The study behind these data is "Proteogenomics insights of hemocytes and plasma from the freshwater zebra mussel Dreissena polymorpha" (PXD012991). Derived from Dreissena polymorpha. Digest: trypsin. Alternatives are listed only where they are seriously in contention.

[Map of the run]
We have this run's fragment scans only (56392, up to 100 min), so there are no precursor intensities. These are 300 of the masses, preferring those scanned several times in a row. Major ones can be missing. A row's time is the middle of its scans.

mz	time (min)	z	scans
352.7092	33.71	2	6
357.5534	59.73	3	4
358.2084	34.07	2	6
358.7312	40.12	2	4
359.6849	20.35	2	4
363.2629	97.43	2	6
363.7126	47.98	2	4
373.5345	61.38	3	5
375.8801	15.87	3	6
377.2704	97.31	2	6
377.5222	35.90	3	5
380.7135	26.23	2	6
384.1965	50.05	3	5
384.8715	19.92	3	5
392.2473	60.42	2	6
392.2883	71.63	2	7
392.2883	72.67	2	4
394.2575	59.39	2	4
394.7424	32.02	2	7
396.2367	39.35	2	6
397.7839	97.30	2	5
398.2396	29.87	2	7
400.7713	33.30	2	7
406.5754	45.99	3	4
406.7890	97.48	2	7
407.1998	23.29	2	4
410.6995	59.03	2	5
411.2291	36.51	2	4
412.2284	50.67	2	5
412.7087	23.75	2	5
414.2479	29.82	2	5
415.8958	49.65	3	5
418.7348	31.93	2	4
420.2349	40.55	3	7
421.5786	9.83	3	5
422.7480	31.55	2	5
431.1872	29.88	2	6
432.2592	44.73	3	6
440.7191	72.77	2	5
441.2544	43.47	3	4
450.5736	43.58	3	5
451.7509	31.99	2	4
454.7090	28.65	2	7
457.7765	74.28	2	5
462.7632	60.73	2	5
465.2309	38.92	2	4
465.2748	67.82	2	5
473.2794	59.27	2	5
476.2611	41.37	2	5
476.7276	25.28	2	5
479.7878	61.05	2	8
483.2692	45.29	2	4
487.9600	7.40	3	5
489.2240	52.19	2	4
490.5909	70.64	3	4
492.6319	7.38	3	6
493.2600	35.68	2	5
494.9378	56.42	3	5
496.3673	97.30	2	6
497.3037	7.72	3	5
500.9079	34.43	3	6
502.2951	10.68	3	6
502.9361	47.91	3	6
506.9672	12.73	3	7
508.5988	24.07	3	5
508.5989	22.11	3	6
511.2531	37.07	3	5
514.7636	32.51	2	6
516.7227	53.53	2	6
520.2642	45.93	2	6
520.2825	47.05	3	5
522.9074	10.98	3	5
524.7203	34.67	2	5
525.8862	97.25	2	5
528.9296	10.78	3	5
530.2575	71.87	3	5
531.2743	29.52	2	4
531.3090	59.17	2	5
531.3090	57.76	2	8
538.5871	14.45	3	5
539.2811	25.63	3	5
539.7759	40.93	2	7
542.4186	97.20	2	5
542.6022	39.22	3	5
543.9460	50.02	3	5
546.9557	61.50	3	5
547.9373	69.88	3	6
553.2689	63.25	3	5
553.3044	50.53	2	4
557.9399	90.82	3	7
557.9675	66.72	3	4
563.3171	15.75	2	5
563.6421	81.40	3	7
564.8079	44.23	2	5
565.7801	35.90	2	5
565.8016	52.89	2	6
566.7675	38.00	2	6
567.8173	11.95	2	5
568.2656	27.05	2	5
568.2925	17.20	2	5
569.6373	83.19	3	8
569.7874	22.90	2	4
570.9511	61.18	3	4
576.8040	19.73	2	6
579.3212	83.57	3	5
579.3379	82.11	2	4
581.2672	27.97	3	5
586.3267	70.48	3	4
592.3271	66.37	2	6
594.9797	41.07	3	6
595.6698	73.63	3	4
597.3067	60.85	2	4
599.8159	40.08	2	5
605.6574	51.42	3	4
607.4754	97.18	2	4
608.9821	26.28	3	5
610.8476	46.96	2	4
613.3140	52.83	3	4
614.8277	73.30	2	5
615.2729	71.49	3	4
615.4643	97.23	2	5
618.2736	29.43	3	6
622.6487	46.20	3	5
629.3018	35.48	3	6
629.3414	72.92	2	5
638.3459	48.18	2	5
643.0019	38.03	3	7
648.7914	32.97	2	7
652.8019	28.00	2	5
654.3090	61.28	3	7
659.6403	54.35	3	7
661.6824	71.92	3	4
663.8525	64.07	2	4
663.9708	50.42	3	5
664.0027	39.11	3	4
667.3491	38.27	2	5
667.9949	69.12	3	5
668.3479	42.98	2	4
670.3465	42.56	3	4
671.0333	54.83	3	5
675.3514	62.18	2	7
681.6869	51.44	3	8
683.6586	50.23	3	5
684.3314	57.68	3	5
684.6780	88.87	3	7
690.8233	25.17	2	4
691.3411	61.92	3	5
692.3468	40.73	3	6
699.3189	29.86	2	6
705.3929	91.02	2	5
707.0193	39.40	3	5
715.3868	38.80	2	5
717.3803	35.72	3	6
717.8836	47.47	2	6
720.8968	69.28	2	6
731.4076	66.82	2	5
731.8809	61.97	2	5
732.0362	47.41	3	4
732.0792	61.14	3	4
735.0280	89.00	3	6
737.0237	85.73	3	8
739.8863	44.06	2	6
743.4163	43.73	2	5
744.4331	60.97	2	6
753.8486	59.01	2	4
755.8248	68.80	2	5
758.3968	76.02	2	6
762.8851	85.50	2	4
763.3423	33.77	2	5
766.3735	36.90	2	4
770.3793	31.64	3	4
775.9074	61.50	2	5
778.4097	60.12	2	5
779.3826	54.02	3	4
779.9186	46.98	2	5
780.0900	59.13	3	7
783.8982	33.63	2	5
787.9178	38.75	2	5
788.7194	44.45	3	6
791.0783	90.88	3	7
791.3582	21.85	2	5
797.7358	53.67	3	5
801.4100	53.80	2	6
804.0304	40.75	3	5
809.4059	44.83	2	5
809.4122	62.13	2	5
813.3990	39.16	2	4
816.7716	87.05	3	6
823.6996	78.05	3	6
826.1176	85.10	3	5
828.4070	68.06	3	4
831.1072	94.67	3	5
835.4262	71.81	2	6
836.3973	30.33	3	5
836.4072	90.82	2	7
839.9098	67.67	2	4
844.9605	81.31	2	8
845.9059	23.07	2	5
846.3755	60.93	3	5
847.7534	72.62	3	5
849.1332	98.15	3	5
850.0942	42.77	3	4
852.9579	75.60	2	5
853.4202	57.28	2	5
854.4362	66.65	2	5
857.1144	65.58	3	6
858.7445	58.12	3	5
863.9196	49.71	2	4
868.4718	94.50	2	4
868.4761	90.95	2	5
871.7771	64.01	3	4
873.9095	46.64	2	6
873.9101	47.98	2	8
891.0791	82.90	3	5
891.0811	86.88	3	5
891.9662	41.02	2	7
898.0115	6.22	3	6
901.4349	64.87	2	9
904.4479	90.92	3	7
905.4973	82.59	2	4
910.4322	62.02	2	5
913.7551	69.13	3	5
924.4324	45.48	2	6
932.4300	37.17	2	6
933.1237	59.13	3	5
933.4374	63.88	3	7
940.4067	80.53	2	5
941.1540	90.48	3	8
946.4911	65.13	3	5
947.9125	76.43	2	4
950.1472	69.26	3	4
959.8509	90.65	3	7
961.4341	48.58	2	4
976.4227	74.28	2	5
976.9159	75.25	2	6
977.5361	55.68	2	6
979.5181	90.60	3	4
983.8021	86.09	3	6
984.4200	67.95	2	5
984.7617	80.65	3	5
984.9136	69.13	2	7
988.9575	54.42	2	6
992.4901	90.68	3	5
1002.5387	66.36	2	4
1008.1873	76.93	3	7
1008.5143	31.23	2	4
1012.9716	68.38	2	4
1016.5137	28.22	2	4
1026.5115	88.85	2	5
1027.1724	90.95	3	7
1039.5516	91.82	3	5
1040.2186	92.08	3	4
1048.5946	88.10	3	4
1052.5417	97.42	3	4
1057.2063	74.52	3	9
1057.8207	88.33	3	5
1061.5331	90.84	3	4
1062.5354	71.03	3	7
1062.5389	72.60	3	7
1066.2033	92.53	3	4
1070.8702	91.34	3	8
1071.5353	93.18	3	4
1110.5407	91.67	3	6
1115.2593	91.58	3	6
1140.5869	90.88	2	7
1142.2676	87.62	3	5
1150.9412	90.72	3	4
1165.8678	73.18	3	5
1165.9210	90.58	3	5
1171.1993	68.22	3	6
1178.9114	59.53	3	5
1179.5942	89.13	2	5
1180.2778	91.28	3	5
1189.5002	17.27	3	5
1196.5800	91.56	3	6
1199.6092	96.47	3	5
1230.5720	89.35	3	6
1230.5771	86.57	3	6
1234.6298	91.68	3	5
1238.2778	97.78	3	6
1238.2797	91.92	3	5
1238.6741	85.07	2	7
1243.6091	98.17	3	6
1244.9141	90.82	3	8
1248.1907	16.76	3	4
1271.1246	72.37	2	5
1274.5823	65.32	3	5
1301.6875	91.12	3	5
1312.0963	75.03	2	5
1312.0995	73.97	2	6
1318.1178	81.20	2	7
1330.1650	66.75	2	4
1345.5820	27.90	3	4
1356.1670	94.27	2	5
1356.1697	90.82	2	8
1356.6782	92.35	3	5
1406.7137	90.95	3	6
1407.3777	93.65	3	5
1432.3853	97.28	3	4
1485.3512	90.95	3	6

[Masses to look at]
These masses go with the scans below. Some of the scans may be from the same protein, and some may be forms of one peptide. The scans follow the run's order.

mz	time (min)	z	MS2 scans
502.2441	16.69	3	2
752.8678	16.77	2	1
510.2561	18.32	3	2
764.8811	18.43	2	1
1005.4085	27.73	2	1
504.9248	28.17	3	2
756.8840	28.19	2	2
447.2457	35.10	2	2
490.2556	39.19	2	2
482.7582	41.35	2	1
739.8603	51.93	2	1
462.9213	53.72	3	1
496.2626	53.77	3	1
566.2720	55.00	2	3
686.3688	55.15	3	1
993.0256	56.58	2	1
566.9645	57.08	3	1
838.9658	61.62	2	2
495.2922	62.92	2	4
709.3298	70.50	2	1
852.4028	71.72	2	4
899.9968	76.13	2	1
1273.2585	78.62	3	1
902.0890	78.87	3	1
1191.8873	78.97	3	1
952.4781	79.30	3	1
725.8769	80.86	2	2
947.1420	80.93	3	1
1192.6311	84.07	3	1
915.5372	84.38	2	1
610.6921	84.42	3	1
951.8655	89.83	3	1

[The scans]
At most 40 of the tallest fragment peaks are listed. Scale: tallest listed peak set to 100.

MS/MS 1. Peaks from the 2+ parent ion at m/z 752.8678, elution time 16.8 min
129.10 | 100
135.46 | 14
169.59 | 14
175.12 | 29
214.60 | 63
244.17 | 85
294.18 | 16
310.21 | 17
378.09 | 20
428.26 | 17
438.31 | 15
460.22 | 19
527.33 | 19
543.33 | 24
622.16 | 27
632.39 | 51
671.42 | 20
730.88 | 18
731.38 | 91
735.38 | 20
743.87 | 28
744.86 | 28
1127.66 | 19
Peaks accounted for: 129.10: y1-H2O | 244.17: y2 | 378.09: b3 | 428.26: KGNK internal | 543.33: y5 | 622.16: b5 | 671.42: y6 | 743.87: p-H2O++
Best hit: C[+57.0215]GC[+57.0215]EDIVKGNKPK (0.90)

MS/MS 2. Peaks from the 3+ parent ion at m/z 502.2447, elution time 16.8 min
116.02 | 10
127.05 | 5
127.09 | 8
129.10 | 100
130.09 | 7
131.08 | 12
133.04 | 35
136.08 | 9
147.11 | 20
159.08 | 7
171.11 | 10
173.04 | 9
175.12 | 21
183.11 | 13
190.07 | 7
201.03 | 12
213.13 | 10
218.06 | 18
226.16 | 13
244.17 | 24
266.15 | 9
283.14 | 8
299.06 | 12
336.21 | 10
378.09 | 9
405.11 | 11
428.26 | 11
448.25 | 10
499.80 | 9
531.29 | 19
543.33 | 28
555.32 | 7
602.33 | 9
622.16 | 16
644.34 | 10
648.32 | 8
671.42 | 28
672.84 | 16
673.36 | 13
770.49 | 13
The same neutral mass as scan 1, at another charge and at about the same time. Shared peaks include that scan's b3, b5, y2, y5 and y6.
Peaks accounted for: 129.10: y1-H2O | 130.09: y1-NH3 | 133.04: a1 | 147.11: y1 | 190.07: a2 | 218.06: b2 | 226.16: y2-H2O | 244.17: y2 | 336.21: y6++ | 378.09: b3 | 405.11: C[+57.0215]ED internal | 428.26: KGNK internal | 499.80: y9++ | 543.33: y5 | 555.32: y10-H2O++ | 622.16: b5 | 644.34: y11++ | 671.42: y6 | 770.49: y7
Best hit: C[+57.0215]GC[+57.0215]EDIVKGNKPK (0.99)

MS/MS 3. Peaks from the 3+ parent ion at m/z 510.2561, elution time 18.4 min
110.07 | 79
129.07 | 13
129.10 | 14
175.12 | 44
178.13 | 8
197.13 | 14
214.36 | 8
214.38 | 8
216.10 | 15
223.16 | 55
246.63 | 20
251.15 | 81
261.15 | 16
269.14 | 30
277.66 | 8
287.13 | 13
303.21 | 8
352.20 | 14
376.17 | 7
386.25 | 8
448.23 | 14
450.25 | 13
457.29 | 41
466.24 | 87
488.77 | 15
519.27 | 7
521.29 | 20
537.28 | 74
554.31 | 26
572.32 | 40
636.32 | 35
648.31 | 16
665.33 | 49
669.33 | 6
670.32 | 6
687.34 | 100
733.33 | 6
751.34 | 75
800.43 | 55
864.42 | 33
Peaks accounted for: 110.07: imm. H | 175.12: y1 | 216.10: TN internal | 223.16: a2 | 251.15: b2 | 261.15: y4++ | 269.14: b5++ | 287.13: TNA internal | 303.21: y2 | 352.20: b3 | 376.17: y6++ | 386.25: y3-CH4SO | 448.23: b4-H2O | 450.25: y3 | 457.29: y4-CH4SO | 466.24: b4 | 519.27: b5-H2O | 521.29: y4 | 537.28: b5 | 572.32: y5-CH4SO | 636.32: y5 | 648.31: b6-NH3 | 665.33: b6 | 687.34: y12-H2O++ | 733.33: y6-H2O | 751.34: y6 | 800.43: y7-CH4SO | 864.42: y7
Best hit: HLTNAQIDDAM[+15.9949]KR (0.99)

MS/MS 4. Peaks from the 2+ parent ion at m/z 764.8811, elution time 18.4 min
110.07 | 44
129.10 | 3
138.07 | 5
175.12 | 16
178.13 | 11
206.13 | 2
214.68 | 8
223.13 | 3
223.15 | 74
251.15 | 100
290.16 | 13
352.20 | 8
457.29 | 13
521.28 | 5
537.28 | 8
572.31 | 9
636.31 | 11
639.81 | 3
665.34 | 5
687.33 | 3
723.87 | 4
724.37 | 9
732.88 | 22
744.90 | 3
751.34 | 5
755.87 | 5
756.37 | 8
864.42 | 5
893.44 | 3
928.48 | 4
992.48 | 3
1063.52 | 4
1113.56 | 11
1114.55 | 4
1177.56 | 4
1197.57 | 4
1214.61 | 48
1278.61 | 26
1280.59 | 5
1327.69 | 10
The same neutral mass as scan 3, in a different charge state and at about the same time. Recurring here: scan 3's b3, b5, b6, y1, y4, y5, y6 and y7.
Peaks accounted for: 110.07: imm. H | 175.12: y1 | 223.15: a2 | 251.15: b2 | 352.20: b3 | 457.29: y4-CH4SO | 521.28: y4 | 537.28: b5 | 572.31: y5-CH4SO | 636.31: y5 | 639.81: y11++ | 665.34: b6 | 687.33: y12-H2O++ | 732.88: p-CH4SO++ | 751.34: y6 | 755.87: p-H2O++ | 756.37: p-NH3++ | 864.42: y7 | 893.44: b8 | 928.48: y8-CH4SO | 992.48: y8 | 1063.52: y9 | 1113.56: y10-CH4SO | 1177.56: y10 | 1214.61: y11-CH4SO | 1278.61: y11 | 1327.69: y12-CH4SO
Best hit: HLTNAQIDDAM[+15.9949]KR (0.99)

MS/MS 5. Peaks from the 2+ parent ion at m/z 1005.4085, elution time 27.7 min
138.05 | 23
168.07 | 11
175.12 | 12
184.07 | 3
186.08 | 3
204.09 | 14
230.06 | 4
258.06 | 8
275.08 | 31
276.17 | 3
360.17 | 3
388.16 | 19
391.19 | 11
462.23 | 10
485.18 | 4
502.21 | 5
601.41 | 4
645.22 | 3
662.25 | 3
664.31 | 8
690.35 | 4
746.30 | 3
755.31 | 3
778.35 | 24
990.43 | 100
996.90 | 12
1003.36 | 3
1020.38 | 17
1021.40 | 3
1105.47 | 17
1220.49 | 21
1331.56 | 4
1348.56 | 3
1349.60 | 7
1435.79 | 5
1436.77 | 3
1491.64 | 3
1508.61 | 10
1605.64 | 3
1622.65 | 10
Peaks accounted for: 175.12: y1 | 258.06: b2-NH3 | 275.08: b2 | 360.17: a3 | 388.16: b3 | 391.19: y3 | 485.18: b4-NH3 | 502.21: b4 | 645.22: b5-NH3 | 662.25: b5 | 664.31: y5 | 746.30: y12-NH3++ | 778.35: y6 | 990.43: y8 | 996.90: p-NH3++ | 1003.36: b8-NH3 | 1020.38: b8 | 1105.47: y9 | 1220.49: y10 | 1331.56: y11-NH3 | 1348.56: y11 | 1508.61: y12 | 1605.64: y13-NH3 | 1622.65: y13
Best hit: C[+57.0215]NLNC[+57.0215]KDDPDNC[+57.0215]ISER (0.99)

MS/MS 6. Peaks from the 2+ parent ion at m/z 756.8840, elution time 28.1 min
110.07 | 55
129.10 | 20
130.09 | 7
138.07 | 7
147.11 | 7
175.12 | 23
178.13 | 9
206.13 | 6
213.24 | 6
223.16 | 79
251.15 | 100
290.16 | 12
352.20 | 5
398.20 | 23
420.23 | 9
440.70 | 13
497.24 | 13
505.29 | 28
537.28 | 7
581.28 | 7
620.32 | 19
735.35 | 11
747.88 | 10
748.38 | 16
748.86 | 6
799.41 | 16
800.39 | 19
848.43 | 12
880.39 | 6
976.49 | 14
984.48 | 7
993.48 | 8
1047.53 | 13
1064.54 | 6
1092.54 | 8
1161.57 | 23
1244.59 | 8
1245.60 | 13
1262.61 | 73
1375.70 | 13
Relative to scan 3, this peptide measures about 15.99 Da lighter. Shared peaks include scan 3's b2, b3, b5 and y1. Shifted by that mass: scan 3's y4 to 505.29, y5 to 620.32, y6 to 735.35, y7 to 848.43.
Peaks accounted for: 110.07: imm. H | 175.12: y1 | 223.16: a2 | 251.15: b2 | 352.20: b3 | 505.29: y4 | 537.28: b5 | 581.28: y10++ | 620.32: y5 | 735.35: y6 | 747.88: p-H2O++ | 748.38: p-NH3++ | 848.43: y7 | 976.49: y8 | 1047.53: y9 | 1161.57: y10 | 1244.59: y11-H2O | 1245.60: y11-NH3 | 1262.61: y11 | 1375.70: y12
Best hit: HLTNAQIDDAMKR (0.99)

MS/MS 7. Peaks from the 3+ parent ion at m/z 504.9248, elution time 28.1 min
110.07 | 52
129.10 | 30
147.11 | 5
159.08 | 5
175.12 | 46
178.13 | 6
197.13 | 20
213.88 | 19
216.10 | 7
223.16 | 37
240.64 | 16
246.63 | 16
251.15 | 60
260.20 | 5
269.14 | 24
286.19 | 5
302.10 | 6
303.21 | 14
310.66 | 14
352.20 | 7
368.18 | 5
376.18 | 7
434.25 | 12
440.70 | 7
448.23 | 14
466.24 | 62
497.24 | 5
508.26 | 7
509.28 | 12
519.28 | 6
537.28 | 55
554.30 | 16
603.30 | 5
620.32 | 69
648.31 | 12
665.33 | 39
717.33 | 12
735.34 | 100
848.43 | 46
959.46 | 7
The same neutral mass as scan 6, at another charge and at about the same time. The peaks in common include that scan's b2, b3, b5, y1, y5, y6 and y7.
Peaks accounted for: 110.07: imm. H | 175.12: y1 | 216.10: TN internal | 223.16: a2 | 251.15: b2 | 269.14: b5++ | 286.19: y2-NH3 | 302.10: DDA internal | 303.21: y2 | 310.66: y5++ | 352.20: b3 | 368.18: y6++ | 434.25: y3 | 448.23: b4-H2O | 466.24: b4 | 509.28: a5 | 537.28: b5 | 620.32: y5 | 648.31: b6-NH3 | 665.33: b6 | 717.33: y6-H2O | 735.34: y6 | 848.43: y7 | 959.46: y8-NH3
Best hit: HLTNAQIDDAMKR (0.99)

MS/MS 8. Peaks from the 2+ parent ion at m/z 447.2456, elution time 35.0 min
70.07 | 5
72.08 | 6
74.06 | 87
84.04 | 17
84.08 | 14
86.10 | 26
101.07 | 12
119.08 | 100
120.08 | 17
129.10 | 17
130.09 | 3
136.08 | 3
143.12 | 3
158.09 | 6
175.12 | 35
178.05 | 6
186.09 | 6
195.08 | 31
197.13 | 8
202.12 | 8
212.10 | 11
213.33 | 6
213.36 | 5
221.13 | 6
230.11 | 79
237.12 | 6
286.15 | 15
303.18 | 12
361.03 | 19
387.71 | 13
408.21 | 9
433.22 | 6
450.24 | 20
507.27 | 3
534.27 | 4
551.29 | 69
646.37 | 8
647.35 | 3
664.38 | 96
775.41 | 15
Peaks accounted for: 74.06: a1 | 84.04: imm. Q-NH3 | 86.10: imm. L/I | 101.07: imm. Q | 120.08: imm. F | 158.09: y1-NH3 | 175.12: y1 | 202.12: a2 | 212.10: b2-H2O | 230.11: b2 | 286.15: y2-NH3 | 303.18: y2 | 387.71: y6-H2O++ | 433.22: y3-NH3 | 450.24: y3 | 534.27: y4-NH3 | 551.29: y4 | 646.37: y5-H2O | 647.35: y5-NH3 | 664.38: y5 | 775.41: y6-NH3
Best hit: TQLTFQR (0.99)

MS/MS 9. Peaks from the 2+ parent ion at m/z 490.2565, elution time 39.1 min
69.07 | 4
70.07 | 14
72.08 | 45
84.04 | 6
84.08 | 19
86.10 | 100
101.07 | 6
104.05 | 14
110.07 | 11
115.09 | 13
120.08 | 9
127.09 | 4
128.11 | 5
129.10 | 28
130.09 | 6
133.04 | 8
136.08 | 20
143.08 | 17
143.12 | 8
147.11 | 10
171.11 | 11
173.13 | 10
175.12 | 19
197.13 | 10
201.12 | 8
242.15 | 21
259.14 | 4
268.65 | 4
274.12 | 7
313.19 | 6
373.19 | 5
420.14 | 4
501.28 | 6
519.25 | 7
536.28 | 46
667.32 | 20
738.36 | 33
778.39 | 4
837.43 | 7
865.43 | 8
Peaks accounted for: 70.07: imm. P | 72.08: imm. V | 104.05: imm. M | 115.09: a2 | 136.08: imm. Y | 143.08: b2 | 143.12: AV-CO internal | 171.11: AV internal | 175.12: y1 | 242.15: b3 | 259.14: y2-NH3 | 268.65: y4++ | 313.19: b4 | 373.19: AVAM internal | 536.28: y4 | 667.32: y5 | 738.36: y6 | 837.43: y7
Best hit: AAVAMPYTR (0.99)

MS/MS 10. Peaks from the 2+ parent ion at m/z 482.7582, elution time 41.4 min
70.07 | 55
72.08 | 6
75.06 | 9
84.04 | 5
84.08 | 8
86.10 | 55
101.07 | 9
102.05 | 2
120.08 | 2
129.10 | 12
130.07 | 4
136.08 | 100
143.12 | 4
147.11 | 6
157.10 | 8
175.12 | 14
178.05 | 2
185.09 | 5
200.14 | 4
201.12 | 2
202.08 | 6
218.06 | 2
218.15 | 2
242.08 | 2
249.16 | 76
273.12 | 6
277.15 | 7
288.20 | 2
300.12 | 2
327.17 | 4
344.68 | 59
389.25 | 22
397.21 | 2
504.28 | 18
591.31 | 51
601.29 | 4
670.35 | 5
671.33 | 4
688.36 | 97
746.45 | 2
Peaks accounted for: 70.07: imm. P | 86.10: imm. L/I | 136.08: imm. Y | 157.10: PS-CO internal | 175.12: y1 | 185.09: PS internal | 249.16: a2 | 277.15: b2 | 288.20: y2 | 300.12: PSD internal | 344.68: y6++ | 389.25: y3 | 504.28: y4 | 591.31: y5 | 670.35: y6-H2O | 671.33: y6-NH3 | 688.36: y6
Best hit: YLPSDTLR (0.99)

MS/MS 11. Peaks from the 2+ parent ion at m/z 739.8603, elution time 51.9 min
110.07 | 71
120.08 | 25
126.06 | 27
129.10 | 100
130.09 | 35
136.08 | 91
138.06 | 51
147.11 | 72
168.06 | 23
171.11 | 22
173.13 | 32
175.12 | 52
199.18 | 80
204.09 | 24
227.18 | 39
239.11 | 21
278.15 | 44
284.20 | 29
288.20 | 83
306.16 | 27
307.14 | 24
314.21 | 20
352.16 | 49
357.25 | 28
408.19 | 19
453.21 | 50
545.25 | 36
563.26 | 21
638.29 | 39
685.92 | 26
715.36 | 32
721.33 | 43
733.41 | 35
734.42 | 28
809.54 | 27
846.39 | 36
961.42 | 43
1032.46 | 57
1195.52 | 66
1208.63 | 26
Peaks accounted for: 110.07: imm. H | 129.10: y1-H2O | 130.09: y1-NH3 | 136.08: imm. Y | 147.11: y1 | 171.11: b2 | 284.20: b3 | 307.14: y2 | 408.19: y3 | 545.25: y4 | 715.36: y6 | 846.39: y7 | 961.42: y8 | 1032.46: y9 | 1195.52: y10
Best hit: LGIYADMGLHTC[+57.0215]K (0.99)

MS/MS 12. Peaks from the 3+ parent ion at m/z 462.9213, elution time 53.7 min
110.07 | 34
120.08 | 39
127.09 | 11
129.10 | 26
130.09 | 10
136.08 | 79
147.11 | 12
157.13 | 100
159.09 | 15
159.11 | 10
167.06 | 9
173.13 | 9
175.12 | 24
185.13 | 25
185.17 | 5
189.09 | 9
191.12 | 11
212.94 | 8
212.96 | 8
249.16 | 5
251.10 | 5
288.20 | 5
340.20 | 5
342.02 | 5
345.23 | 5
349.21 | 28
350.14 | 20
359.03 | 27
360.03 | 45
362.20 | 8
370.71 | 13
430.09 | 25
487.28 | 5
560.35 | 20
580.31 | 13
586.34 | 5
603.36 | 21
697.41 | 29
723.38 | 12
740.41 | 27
Peaks accounted for: 110.07: imm. H | 136.08: imm. Y | 175.12: y1 | 288.20: y2 | 340.20: y6-H2O++ | 345.23: y3 | 349.21: y6++ | 350.14: ADY internal | 487.28: y8++ | 560.35: y5 | 580.31: y10++ | 697.41: y6
Best hit: [+43.0058]-ALADYIHSKGLR (0.55); alternatively ALADYIHSK[+43.0058]GLR (0.25); alternatively anything else (0.20)

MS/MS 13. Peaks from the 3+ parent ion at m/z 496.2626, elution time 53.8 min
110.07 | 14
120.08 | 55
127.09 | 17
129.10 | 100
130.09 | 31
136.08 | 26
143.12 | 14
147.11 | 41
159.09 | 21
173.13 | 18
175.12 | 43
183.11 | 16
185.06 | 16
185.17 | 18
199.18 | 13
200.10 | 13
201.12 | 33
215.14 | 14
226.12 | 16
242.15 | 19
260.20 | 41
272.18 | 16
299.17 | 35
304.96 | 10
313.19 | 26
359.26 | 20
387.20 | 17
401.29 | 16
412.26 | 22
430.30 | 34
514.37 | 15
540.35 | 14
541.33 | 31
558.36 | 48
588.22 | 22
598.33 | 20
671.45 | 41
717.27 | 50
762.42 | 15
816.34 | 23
Peaks accounted for: 129.10: y1-H2O | 130.09: y1-NH3 | 147.11: y1 | 260.20: y2 | 299.17: QAV internal | 313.19: IQA internal | 359.26: y3 | 412.26: VIQA internal | 430.30: y4 | 541.33: y5-NH3 | 558.36: y5 | 588.22: b5 | 671.45: y6 | 717.27: b6 | 816.34: b7
Best hit: DDNKDEVIQAVIK (0.99)

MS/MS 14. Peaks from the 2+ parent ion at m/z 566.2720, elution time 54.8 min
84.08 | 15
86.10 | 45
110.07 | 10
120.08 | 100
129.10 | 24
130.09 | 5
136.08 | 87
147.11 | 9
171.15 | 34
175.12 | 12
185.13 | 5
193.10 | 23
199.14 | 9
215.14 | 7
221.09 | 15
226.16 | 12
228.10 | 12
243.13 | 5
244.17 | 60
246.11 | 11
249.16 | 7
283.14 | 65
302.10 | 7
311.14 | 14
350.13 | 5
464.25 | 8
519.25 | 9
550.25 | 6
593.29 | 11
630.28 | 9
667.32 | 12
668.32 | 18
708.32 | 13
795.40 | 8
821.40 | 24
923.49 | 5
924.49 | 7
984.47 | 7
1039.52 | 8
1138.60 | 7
Peaks accounted for: 84.08: imm. K-NH3 | 86.10: imm. L/I | 120.08: imm. F | 129.10: y1-H2O | 130.09: y1-NH3 | 136.08: imm. Y | 147.11: y1 | 193.10: GY-CO internal | 221.09: GY internal | 226.16: y2-H2O | 244.17: y2 | 283.14: a2 | 302.10: DEG internal | 311.14: b2 | 350.13: EGY internal | 464.25: y4 | 593.29: y5 | 708.32: y6 | 821.40: y7 | 984.47: y8
Best hit: FYLDEGYPK (0.99)

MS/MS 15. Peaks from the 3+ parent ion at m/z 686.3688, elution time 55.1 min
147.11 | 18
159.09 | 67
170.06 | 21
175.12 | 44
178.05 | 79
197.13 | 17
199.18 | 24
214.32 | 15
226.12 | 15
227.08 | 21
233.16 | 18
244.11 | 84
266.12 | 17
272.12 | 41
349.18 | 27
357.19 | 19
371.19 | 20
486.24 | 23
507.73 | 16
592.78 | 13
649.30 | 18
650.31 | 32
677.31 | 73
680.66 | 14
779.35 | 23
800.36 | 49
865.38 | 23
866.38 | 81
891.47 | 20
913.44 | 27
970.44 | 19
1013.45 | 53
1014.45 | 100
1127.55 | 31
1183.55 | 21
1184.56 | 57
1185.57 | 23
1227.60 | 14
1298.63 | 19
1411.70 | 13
Peaks accounted for: 147.11: y1 | 349.18: y3 | 800.36: y8 | 891.47: y18++ | 913.44: y9 | 1227.60: y12 | 1298.63: y13 | 1411.70: y14
Best hit: FKDGVVLAADKLGSYGSMAK (0.90)
Further peaks fit a co-eluting peptide: WGLFSEYHSSR [z=2] - 175.12: y1 | 244.11: b2 | 357.19: b3 | 486.24: y4 | 649.30: y5 | 865.38: y7

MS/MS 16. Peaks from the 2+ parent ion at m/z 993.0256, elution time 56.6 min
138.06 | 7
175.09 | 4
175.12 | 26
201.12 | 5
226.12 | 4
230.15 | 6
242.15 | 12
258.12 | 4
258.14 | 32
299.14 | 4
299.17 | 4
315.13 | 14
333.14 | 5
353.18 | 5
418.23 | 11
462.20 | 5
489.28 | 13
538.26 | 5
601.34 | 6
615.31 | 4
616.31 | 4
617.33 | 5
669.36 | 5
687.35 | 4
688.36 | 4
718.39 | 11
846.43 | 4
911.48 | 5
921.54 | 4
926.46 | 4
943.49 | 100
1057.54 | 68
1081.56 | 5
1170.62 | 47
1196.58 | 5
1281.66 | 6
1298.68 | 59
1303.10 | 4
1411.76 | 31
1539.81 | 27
Peaks accounted for: 175.12: y1 | 226.12: PQ internal | 242.15: IQ internal | 258.14: SGI internal | 299.17: GIQ internal | 315.13: b4-H2O | 333.14: b4 | 489.28: y4 | 617.33: y5 | 669.36: b7-H2O | 718.39: y6 | 846.43: y7 | 911.48: b9-NH3 | 926.46: y8-NH3 | 943.49: y8 | 1057.54: y9 | 1170.62: y10 | 1281.66: y11-NH3 | 1298.68: y11 | 1411.76: y12 | 1539.81: y13
Best hit: STSGIQLQLNPQTQSNIR (0.99)

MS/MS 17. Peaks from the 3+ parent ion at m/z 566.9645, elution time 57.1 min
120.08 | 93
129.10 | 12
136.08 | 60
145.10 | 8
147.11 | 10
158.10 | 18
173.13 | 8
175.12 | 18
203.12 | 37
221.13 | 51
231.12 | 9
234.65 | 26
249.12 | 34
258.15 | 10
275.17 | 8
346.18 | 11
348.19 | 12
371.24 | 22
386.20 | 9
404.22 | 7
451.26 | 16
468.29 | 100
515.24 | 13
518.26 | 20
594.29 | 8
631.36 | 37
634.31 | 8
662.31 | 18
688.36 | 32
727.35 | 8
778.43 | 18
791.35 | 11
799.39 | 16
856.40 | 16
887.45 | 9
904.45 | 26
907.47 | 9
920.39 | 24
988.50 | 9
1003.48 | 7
Peaks accounted for: 120.08: imm. F | 129.10: y1-H2O | 136.08: imm. Y | 147.11: y1 | 221.13: a2 | 231.12: b2-H2O | 249.12: b2 | 258.15: y2-NH3 | 275.17: y2 | 348.19: b3 | 386.20: y3-H2O | 404.22: y3 | 518.26: y4 | 594.29: b5-H2O | 688.36: y6 | 799.39: y7-NH3 | 887.45: y8 | 988.50: y9
Best hit: TFVYTVTAQGINEQK (0.90)
Further peaks fit a co-eluting peptide: M[+15.9949]RGPGFEEFYPPVR [z=3] - 175.12: y1 | 371.24: y3 | 468.29: y4 | 515.24: b5 | 631.36: y5 | 662.31: b6 | 778.43: y6 | 791.35: b7 | 907.47: y7 | 920.39: b8

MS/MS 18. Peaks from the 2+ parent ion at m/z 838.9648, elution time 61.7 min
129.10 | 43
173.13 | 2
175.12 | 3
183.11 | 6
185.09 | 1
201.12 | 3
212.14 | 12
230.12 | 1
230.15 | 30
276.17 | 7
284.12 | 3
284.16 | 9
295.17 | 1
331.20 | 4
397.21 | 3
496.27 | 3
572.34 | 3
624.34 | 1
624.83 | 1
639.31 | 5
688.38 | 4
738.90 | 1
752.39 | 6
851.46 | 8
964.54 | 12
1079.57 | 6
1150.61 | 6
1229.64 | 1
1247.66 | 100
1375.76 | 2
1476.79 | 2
Peaks accounted for: 173.13: a2 | 175.12: y1 | 183.11: b2-H2O | 201.12: b2 | 212.14: TK-H2O internal | 230.15: TK internal | 276.17: y2 | 284.12: PAD internal | 284.16: b3-H2O | 331.20: TTK internal | 397.21: PADI internal | 496.27: PADIV internal | 624.34: y11++ | 639.31: y5 | 688.38: y12++ | 738.90: y13++ | 752.39: y6 | 851.46: y7 | 964.54: y8 | 1079.57: y9 | 1150.61: y10 | 1229.64: y11-H2O | 1247.66: y11 | 1375.76: y12 | 1476.79: y13
Best hit: VTTKPADIVISFETR (0.99)

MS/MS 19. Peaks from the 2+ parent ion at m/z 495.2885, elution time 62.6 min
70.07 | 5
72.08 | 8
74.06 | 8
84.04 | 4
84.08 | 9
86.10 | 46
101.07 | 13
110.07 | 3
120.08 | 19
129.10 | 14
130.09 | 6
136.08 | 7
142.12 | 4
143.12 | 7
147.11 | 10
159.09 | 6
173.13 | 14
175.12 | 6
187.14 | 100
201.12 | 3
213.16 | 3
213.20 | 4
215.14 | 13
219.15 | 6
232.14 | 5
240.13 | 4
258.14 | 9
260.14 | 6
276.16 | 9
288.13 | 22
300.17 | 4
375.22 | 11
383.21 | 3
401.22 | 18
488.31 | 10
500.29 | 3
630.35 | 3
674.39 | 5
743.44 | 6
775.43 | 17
Peaks accounted for: 72.08: imm. V | 74.06: a1 | 84.04: imm. E-H2O | 84.08: imm. K-NH3 | 86.10: imm. L/I | 129.10: y1-H2O | 130.09: y1-NH3 | 147.11: y1 | 159.09: imm. W | 187.14: a2 | 213.16: LV internal | 215.14: b2 | 258.14: y2-H2O | 260.14: TW-CO internal | 276.16: y2 | 288.13: TW internal | 300.17: WL internal | 375.22: y3 | 383.21: LTW-H2O internal | 401.22: LTW internal | 488.31: y4 | 500.29: TWLV internal | 674.39: y5 | 775.43: y6
Best hit: TLTWLVEK (0.99)

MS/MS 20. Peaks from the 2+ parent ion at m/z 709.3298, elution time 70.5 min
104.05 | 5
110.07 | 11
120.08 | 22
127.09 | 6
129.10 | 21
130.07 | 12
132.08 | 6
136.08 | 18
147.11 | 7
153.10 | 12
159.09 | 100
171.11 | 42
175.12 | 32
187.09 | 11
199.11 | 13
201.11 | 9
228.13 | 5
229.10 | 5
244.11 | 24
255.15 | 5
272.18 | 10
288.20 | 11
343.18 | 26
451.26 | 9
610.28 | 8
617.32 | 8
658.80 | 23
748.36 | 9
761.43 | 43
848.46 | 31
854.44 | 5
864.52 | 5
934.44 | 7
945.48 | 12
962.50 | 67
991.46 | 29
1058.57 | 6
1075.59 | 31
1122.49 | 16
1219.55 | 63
Peaks accounted for: 104.05: imm. M | 159.09: imm. W | 171.11: a2 | 175.12: y1 | 199.11: b2 | 201.11: PM-CO internal | 229.10: PM internal | 244.11: GW internal | 610.28: y9++ | 617.32: y4 | 658.80: y10++ | 748.36: y5 | 991.46: y7 | 1122.49: y8 | 1219.55: y9
Best hit: TPPMGWMQWQR (0.99)
Further peaks fit a co-eluting peptide: VGWLNSPNVYIR [z=2] - 288.20: y2 | 343.18: b3 | 451.26: y3 | 761.43: y6 | 848.46: y7 | 962.50: y8 | 1075.59: y9

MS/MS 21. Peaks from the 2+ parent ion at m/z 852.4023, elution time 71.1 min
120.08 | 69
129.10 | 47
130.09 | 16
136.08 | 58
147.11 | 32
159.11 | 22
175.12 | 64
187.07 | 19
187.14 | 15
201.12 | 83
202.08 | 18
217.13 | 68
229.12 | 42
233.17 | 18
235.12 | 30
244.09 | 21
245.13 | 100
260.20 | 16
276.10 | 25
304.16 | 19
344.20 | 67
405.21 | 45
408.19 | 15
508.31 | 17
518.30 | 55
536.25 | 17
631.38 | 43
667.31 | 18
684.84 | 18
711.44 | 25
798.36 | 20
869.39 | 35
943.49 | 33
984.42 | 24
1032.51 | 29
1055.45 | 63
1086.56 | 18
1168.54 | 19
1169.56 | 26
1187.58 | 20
Peaks accounted for: 120.08: imm. F | 136.08: imm. Y | 175.12: y1 | 233.17: a2 | 344.20: b3-CH4SO | 408.19: b3 | 536.25: b4 | 667.31: y6 | 798.36: y7 | 869.39: y8 | 984.42: y9 | 1055.45: y10 | 1168.54: y11
Best hit: LFM[+15.9949]QIADAMASNGYR (0.99)

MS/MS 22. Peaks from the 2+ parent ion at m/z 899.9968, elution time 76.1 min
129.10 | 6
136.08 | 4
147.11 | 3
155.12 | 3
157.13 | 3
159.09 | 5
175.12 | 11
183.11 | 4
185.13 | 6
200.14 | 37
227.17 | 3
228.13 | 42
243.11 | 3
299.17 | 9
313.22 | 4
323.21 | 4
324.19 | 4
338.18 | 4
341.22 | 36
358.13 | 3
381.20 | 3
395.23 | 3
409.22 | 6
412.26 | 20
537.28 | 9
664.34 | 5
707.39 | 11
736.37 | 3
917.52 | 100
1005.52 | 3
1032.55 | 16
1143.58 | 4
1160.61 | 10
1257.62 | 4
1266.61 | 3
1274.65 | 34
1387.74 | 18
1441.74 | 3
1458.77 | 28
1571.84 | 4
Peaks accounted for: 136.08: imm. Y | 157.13: IA-CO internal | 175.12: y1 | 185.13: IA internal | 200.14: a2 | 227.17: LI internal | 228.13: b2 | 243.11: NQ internal | 299.17: AIN internal | 313.22: a3 | 323.21: b3-H2O | 324.19: b3-NH3 | 338.18: y2 | 341.22: b3 | 358.13: NQD internal | 395.23: b4-NH3 | 409.22: y3 | 412.26: b4 | 537.28: y4 | 707.39: y6 | 917.52: y8 | 1032.55: y9 | 1143.58: y10-NH3 | 1160.61: y10 | 1257.62: y11-NH3 | 1274.65: y11 | 1387.74: y12 | 1441.74: y13-NH3 | 1458.77: y13 | 1571.84: y14
Best hit: NLIAINQDPLGIQAYR (0.99)

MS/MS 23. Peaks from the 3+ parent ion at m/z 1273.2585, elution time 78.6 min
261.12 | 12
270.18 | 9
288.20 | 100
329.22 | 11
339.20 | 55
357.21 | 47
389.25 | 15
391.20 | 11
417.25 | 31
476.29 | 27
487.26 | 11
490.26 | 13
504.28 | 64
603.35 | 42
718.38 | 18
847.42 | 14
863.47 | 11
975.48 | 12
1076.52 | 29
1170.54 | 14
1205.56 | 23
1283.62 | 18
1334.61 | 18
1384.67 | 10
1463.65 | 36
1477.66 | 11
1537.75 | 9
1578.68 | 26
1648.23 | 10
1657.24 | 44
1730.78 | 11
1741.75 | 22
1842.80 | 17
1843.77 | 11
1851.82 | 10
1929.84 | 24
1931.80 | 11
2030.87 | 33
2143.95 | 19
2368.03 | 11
Peaks accounted for: 261.12: PY internal | 288.20: y2 | 329.22: a3 | 339.20: b3-H2O | 357.21: b3 | 389.25: KLF internal | 476.29: a4 | 487.26: b4-NH3 | 490.26: y4 | 504.28: b4 | 603.35: y5 | 718.38: y6 | 847.42: y7 | 863.47: b7 | 975.48: y8 | 1076.52: y9 | 1205.56: y10 | 1334.61: y11 | 1463.65: y12 | 1477.66: y25++ | 1578.68: y13 | 1648.23: y28-H2O++ | 1657.24: y28++ | 1730.78: y29++ | 1741.75: y14 | 1842.80: y15 | 1929.84: y16 | 2030.87: y17 | 2143.95: y18 | 2368.03: y20
Best hit: DKLFPYVTENIESHLTSTYDEEETQEDISDLR picked at isotope +1 (0.99)

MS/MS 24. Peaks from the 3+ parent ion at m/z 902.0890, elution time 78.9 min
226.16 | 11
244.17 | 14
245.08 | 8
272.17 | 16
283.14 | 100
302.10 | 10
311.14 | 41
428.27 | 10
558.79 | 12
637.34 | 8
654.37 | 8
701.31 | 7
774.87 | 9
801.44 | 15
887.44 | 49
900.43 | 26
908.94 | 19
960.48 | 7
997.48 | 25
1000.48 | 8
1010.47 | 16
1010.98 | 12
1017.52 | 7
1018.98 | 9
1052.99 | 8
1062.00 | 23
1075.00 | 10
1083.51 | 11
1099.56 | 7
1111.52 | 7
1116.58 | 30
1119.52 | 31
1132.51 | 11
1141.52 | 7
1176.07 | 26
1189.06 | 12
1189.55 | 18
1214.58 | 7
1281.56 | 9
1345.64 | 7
Peaks accounted for: 226.16: PK internal | 245.08: DE internal | 272.17: y2 | 302.10: DEG internal | 428.27: y3 | 558.79: y9++ | 637.34: y5-NH3 | 654.37: y5 | 774.87: y12++ | 801.44: y6 | 887.44: y14++ | 997.48: y16++ | 1000.48: y8-NH3 | 1017.52: y8 | 1052.99: y17-H2O++ | 1062.00: y17++ | 1099.56: y9-NH3 | 1116.58: y9 | 1119.52: y18++ | 1176.07: y19++ | 1214.58: y10-NH3
Best hit: [+43.0058]-FYLDEGYPKWMDVSEFPERPR (0.45); alternatively FYLDEGYPK[+43.0058]WMDVSEFPERPR (0.15); alternatively anything else (0.40)

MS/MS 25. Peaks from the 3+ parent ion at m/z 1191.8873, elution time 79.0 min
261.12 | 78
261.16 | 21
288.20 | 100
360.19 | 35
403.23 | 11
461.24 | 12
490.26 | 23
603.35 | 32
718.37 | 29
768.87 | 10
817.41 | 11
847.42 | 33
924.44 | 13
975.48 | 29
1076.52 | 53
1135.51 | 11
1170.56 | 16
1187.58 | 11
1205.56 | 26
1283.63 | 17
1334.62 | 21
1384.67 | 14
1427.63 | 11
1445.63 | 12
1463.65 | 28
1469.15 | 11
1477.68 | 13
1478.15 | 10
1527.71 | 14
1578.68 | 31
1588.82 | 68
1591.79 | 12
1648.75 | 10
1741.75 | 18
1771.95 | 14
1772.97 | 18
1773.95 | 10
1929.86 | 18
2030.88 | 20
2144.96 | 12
Peaks accounted for: 261.12: PY internal | 261.16: b2 | 288.20: y2 | 360.19: PYV internal | 403.23: y3 | 461.24: PYVT internal | 490.26: y4 | 603.35: y5 | 718.37: y6 | 847.42: y7 | 975.48: y8 | 1076.52: y9 | 1205.56: y10 | 1334.62: y11 | 1445.63: y12-H2O | 1463.65: y12 | 1469.15: y25-NH3++ | 1578.68: y13 | 1648.75: y28-NH3++ | 1741.75: y14 | 2030.88: y17
Best hit: LFPYVTENIESHLTSTYDEEETQEDISDLR (0.99)

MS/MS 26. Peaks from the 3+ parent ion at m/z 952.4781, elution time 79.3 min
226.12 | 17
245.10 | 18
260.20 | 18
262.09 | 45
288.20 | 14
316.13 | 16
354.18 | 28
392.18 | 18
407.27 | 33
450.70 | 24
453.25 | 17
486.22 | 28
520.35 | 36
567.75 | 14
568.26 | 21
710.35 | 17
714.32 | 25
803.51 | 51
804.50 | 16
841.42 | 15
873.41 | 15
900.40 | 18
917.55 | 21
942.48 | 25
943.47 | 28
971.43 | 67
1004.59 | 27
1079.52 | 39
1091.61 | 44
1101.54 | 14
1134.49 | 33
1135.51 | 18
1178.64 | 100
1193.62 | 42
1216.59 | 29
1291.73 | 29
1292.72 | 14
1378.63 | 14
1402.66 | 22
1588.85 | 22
Peaks accounted for: 226.12: PQ internal | 245.10: M[+15.9949]P internal | 260.20: y2 | 262.09: b2 | 354.18: PQQ internal | 392.18: YLD internal | 407.27: y3 | 453.25: PQQV internal | 520.35: y4 | 714.32: b6 | 803.51: y7 | 900.40: b8 | 917.55: y8 | 971.43: b9 | 1004.59: y9 | 1091.61: y10 | 1134.49: b10 | 1178.64: y11 | 1291.73: y12
Best hit: NM[+15.9949]PQQVDAAYLDTTISSSNPSVIFIK (0.99)

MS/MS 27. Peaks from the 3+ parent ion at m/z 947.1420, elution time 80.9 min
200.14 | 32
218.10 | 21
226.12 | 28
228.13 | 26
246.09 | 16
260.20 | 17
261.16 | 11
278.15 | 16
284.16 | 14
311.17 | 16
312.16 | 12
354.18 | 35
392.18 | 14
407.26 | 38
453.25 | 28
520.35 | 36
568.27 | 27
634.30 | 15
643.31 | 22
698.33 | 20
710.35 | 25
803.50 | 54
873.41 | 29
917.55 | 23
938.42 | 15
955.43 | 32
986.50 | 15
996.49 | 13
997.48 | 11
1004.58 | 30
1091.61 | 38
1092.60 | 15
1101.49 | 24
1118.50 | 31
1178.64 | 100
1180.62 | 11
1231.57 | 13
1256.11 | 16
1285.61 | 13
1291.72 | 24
Compared with scan 26, the neutral mass is about 16.01 Da lighter. The peaks in common include that scan's y3, y4, y7, y8, y9, y10, y11 and y12. Moved by the same mass: that scan's b6 to 698.33, b9 to 955.43, b10 to 1118.50.
Peaks accounted for: 200.14: QV-CO internal | 218.10: a2 | 226.12: PQ internal | 228.13: QV internal | 246.09: b2 | 260.20: y2 | 261.16: IF internal | 284.16: PSV internal | 354.18: PQQ internal | 392.18: YLD internal | 407.26: y3 | 453.25: PQQV internal | 520.35: y4 | 568.27: PQQVD internal | 698.33: b6 | 803.50: y7 | 917.55: y8 | 955.43: b9 | 1004.58: y9 | 1091.61: y10 | 1118.50: b10 | 1178.64: y11 | 1231.57: b11 | 1291.72: y12
Best hit: NMPQQVDAAYLDTTISSSNPSVIFIK (0.99)

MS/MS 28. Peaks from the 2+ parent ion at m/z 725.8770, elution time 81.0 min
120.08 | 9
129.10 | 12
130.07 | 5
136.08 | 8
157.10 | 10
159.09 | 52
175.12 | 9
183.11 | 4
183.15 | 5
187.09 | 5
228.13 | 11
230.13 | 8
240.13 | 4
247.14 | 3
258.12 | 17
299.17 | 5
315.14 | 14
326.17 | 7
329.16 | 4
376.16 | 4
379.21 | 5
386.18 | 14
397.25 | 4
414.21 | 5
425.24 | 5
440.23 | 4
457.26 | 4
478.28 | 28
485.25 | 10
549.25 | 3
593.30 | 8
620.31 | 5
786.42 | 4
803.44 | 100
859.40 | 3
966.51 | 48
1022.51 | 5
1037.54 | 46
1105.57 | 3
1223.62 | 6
Peaks accounted for: 120.08: imm. F | 129.10: a2 | 136.08: imm. Y | 157.10: b2 | 159.09: imm. W | 175.12: y1 | 228.13: b3 | 230.13: AW-CO internal | 247.14: VF internal | 258.12: AW internal | 315.14: GAW internal | 326.17: PID internal | 329.16: AWA internal | 379.21: y3 | 414.21: b4 | 425.24: PIDV internal | 457.26: a5 | 478.28: y4 | 485.25: b5 | 593.30: y5 | 786.42: y7-NH3 | 803.44: y7 | 966.51: y8 | 1037.54: y9 | 1223.62: y10
Best hit: VGAWAYPIDVFGR (0.99)

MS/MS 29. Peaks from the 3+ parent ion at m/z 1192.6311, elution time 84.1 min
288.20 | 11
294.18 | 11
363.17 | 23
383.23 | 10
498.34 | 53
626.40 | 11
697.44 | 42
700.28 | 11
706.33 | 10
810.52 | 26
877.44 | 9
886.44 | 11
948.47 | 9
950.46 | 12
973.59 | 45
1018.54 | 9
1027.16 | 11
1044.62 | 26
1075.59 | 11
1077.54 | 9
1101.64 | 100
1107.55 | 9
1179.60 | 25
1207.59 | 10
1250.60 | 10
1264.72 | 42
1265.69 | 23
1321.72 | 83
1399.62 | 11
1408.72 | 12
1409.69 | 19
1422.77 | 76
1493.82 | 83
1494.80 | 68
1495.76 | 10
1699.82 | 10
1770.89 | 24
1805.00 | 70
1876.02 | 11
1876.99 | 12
Peaks accounted for: 288.20: y2 | 363.17: AYQ internal | 383.23: APTI internal | 498.34: y4 | 626.40: y5 | 697.44: y6 | 810.52: y7 | 973.59: y8 | 1044.62: y9 | 1101.64: y10 | 1179.60: b11 | 1264.72: y11 | 1321.72: y12 | 1408.72: b14 | 1422.77: y13 | 1493.82: y14 | 1699.82: b16 | 1770.89: b17 | 1805.00: y17 | 1876.02: y18
Best hit: GEGFLGYVDKIGTAYQAPTIATGYGAYIAQPLLR picked at isotope +1 (0.90)

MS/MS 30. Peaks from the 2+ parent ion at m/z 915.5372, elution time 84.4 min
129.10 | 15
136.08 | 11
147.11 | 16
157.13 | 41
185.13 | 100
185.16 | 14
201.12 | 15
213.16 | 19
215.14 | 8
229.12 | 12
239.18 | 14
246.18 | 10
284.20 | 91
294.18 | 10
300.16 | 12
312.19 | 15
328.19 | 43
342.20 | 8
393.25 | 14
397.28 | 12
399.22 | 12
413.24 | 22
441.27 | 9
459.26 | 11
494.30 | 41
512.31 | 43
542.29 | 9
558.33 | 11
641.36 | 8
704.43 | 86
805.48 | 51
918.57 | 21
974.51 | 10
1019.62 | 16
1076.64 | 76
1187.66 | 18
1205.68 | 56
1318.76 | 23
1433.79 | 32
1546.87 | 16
Peaks accounted for: 129.10: y1-H2O | 147.11: y1 | 157.13: a2 | 185.13: b2 | 185.16: IV-CO internal | 201.12: LD-CO internal | 213.16: IV internal | 215.14: TI internal | 229.12: LD internal | 246.18: y2 | 284.20: b3 | 294.18: ITP-H2O internal | 300.16: IEG internal | 312.19: ITP internal | 328.19: VLD internal | 342.20: LDI internal | 393.25: y3 | 397.28: b4 | 441.27: IVLD internal | 459.26: PITF internal | 494.30: y4 | 512.31: b5 | 558.33: PITFV internal | 704.43: y6 | 805.48: y7 | 918.57: y8 | 1019.62: y9 | 1076.64: y10 | 1187.66: y11-H2O | 1205.68: y11 | 1318.76: y12 | 1433.79: y13 | 1546.87: y14
Best hit: AIVLDIEGTITPITFVK (0.99)

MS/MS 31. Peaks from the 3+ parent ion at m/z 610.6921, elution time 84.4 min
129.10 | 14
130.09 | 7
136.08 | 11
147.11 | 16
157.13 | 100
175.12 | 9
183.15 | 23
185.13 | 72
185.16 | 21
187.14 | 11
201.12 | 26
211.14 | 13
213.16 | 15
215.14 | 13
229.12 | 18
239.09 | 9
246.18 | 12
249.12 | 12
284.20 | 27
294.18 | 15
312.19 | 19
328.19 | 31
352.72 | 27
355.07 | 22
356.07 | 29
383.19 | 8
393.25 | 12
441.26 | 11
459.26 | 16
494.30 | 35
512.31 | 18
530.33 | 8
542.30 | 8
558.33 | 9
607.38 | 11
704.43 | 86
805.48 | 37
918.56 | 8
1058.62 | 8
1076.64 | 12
Same neutral mass as scan 30, in a different charge state and at about the same time. The peaks in common include scan 30's y1, y2, y3, y4, y6, y7, y8 and y10.
Peaks accounted for: 129.10: y1-H2O | 130.09: y1-NH3 | 147.11: y1 | 157.13: a2 | 183.15: PI-CO internal | 185.13: b2 | 185.16: IV-CO internal | 187.14: TI-CO internal | 201.12: LD-CO internal | 211.14: PI internal | 213.16: IV internal | 215.14: TI internal | 229.12: LD internal | 246.18: y2 | 249.12: TF internal | 284.20: b3 | 294.18: ITP-H2O internal | 312.19: ITP internal | 328.19: VLD internal | 352.72: y6++ | 393.25: y3 | 459.26: PITF internal | 494.30: y4 | 512.31: b5 | 558.33: PITFV internal | 607.38: y5 | 704.43: y6 | 805.48: y7 | 918.56: y8 | 1058.62: y10-H2O | 1076.64: y10
Best hit: AIVLDIEGTITPITFVK (0.99)

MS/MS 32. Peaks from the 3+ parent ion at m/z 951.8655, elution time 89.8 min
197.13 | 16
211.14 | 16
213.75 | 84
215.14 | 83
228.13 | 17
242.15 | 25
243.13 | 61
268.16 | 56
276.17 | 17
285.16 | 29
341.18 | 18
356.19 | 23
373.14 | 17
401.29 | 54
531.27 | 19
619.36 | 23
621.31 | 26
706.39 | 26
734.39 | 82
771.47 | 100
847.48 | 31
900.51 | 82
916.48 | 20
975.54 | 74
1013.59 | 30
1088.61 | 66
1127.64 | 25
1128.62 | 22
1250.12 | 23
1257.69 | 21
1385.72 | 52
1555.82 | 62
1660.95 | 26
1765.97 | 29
Peaks accounted for: 211.14: LP internal | 215.14: LE-CO internal | 228.13: b2 | 242.15: LQ internal | 243.13: LE internal | 268.16: PIG internal | 401.29: y3 | 621.31: b6 | 734.39: b7 | 771.47: y7 | 847.48: b8 | 900.51: y8 | 975.54: b9 | 1013.59: y9 | 1088.61: b10 | 1127.64: y10 | 1385.72: y12 | 1555.82: y14 | 1765.97: y16
Best hit: LNHNAALLQLPIGLEENLEGVVDLIR (0.99)

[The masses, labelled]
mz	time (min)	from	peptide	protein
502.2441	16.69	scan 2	C[+57.0215]GC[+57.0215]EDIVKGNKPK	Peptidase metallopeptidase domain-containing protein (A0A9D4CDF6)
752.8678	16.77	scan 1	C[+57.0215]GC[+57.0215]EDIVKGNKPK	Peptidase metallopeptidase domain-containing protein (A0A9D4CDF6)
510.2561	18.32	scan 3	HLTNAQIDDAM[+15.9949]KR	Peptidase metallopeptidase domain-containing protein (A0A9D4CDF6)
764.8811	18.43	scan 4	HLTNAQIDDAM[+15.9949]KR	Peptidase metallopeptidase domain-containing protein (A0A9D4CDF6)
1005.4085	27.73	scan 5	C[+57.0215]NLNC[+57.0215]KDDPDNC[+57.0215]ISER	Alpha-galactosidase (A0A9D4K6V2)
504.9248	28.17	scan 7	HLTNAQIDDAMKR	Peptidase metallopeptidase domain-containing protein (A0A9D4CDF6)
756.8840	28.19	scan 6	HLTNAQIDDAMKR	Peptidase metallopeptidase domain-containing protein (A0A9D4CDF6)
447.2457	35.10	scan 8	TQLTFQR	Peptidase metallopeptidase domain-containing protein (A0A9D4CDF6)
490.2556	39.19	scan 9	AAVAMPYTR	Peptidase metallopeptidase domain-containing protein (A0A9D4CDF6)
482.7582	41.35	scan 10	YLPSDTLR	Alpha-galactosidase (A0A9D4K6V2)
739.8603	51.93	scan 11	LGIYADMGLHTC[+57.0215]K	Alpha-galactosidase (A0A9D4K6V2)
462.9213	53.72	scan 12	[+43.0058]-ALADYIHSKGLR (uncertain)	Alpha-galactosidase (A0A9D4K6V2), if the peptide is right
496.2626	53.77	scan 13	DDNKDEVIQAVIK	Enolase-phosphatase E1 (A0A9D4QWB2)
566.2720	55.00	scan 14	FYLDEGYPK	Peptidase metallopeptidase domain-containing protein (A0A9D4CDF6)
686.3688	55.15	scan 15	FKDGVVLAADKLGSYGSMAK	Proteasome subunit beta (A0A9D3YU37)
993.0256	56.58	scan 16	STSGIQLQLNPQTQSNIR	PDZ domain-containing protein (A0A9D4LS34)
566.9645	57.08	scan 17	TFVYTVTAQGINEQK	Peptidase metallopeptidase domain-containing protein (A0A9D4CDF6)
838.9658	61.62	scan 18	VTTKPADIVISFETR	Peptidase metallopeptidase domain-containing protein (A0A9D4CDF6)
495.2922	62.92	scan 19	TLTWLVEK	Peptidase metallopeptidase domain-containing protein (A0A9D4CDF6)
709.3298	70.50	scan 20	TPPMGWMQWQR	Alpha-galactosidase (A0A9D4K6V2)
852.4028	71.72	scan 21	LFM[+15.9949]QIADAMASNGYR	Alpha-galactosidase (A0A9D4K6V2)
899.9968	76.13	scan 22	NLIAINQDPLGIQAYR	Alpha-galactosidase (A0A9D4K6V2)
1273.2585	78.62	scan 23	DKLFPYVTENIESHLTSTYDEEETQEDISDLR picked at isotope +1	Enolase-phosphatase E1 (A0A9D4QWB2)
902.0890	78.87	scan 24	[+43.0058]-FYLDEGYPKWMDVSEFPERPR (only a guess)	Peptidase metallopeptidase domain-containing protein (A0A9D4CDF6), if the peptide is right
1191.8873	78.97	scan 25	LFPYVTENIESHLTSTYDEEETQEDISDLR	Enolase-phosphatase E1 (A0A9D4QWB2)
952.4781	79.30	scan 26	NM[+15.9949]PQQVDAAYLDTTISSSNPSVIFIK	Peptidase metallopeptidase domain-containing protein (A0A9D4CDF6)
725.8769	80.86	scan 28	VGAWAYPIDVFGR	Peptidase metallopeptidase domain-containing protein (A0A9D4CDF6)
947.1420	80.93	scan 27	NMPQQVDAAYLDTTISSSNPSVIFIK	Peptidase metallopeptidase domain-containing protein (A0A9D4CDF6)
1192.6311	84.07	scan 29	GEGFLGYVDKIGTAYQAPTIATGYGAYIAQPLLR picked at isotope +1	Proteasome subunit beta (A0A9D3YU37)
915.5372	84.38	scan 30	AIVLDIEGTITPITFVK	Enolase-phosphatase E1 (A0A9D4QWB2)
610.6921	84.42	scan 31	AIVLDIEGTITPITFVK	Enolase-phosphatase E1 (A0A9D4QWB2)
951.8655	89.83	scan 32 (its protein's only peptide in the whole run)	LNHNAALLQLPIGLEENLEGVVDLIR	Tr-type G domain-containing protein (A0A9D4JET9) (rests on one peptide)

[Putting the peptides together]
- Scans 1, 2, 3, 4, 6, 7, 8, 9, 14, 17, 18, 19, 26, 27 and 28: 10 peptides of Peptidase metallopeptidase domain-containing protein (DPMN_064345, A0A9D4CDF6). These scans cover residues 94-106, 131-138, 145-157, 166-187, 340-354, 409-417, 430-438 and 462-500 of its 533 residues. Scan 24 may belong here too.
- Scans 5, 10, 11, 20, 21 and 22: 6 peptides of Alpha-galactosidase (DPMN_107322, A0A9D4K6V2). These scans cover residues 36-46, 49-79, 128-140, 314-329 and 394-401 of its 419 residues. Scan 12 may belong here too.
- Scans 13, 23, 25, 30 and 31: 4 peptides of Enolase-phosphatase E1 (DPMN_088339, A0A9D4QWB2). These scans cover residues 22-70 and 91-103 of its 338 residues.
- Scans 15 and 29: 2 peptides of Proteasome subunit beta (DPMN_066479, A0A9D3YU37). These scans cover residues 52-71 and 154-187 of its 255 residues.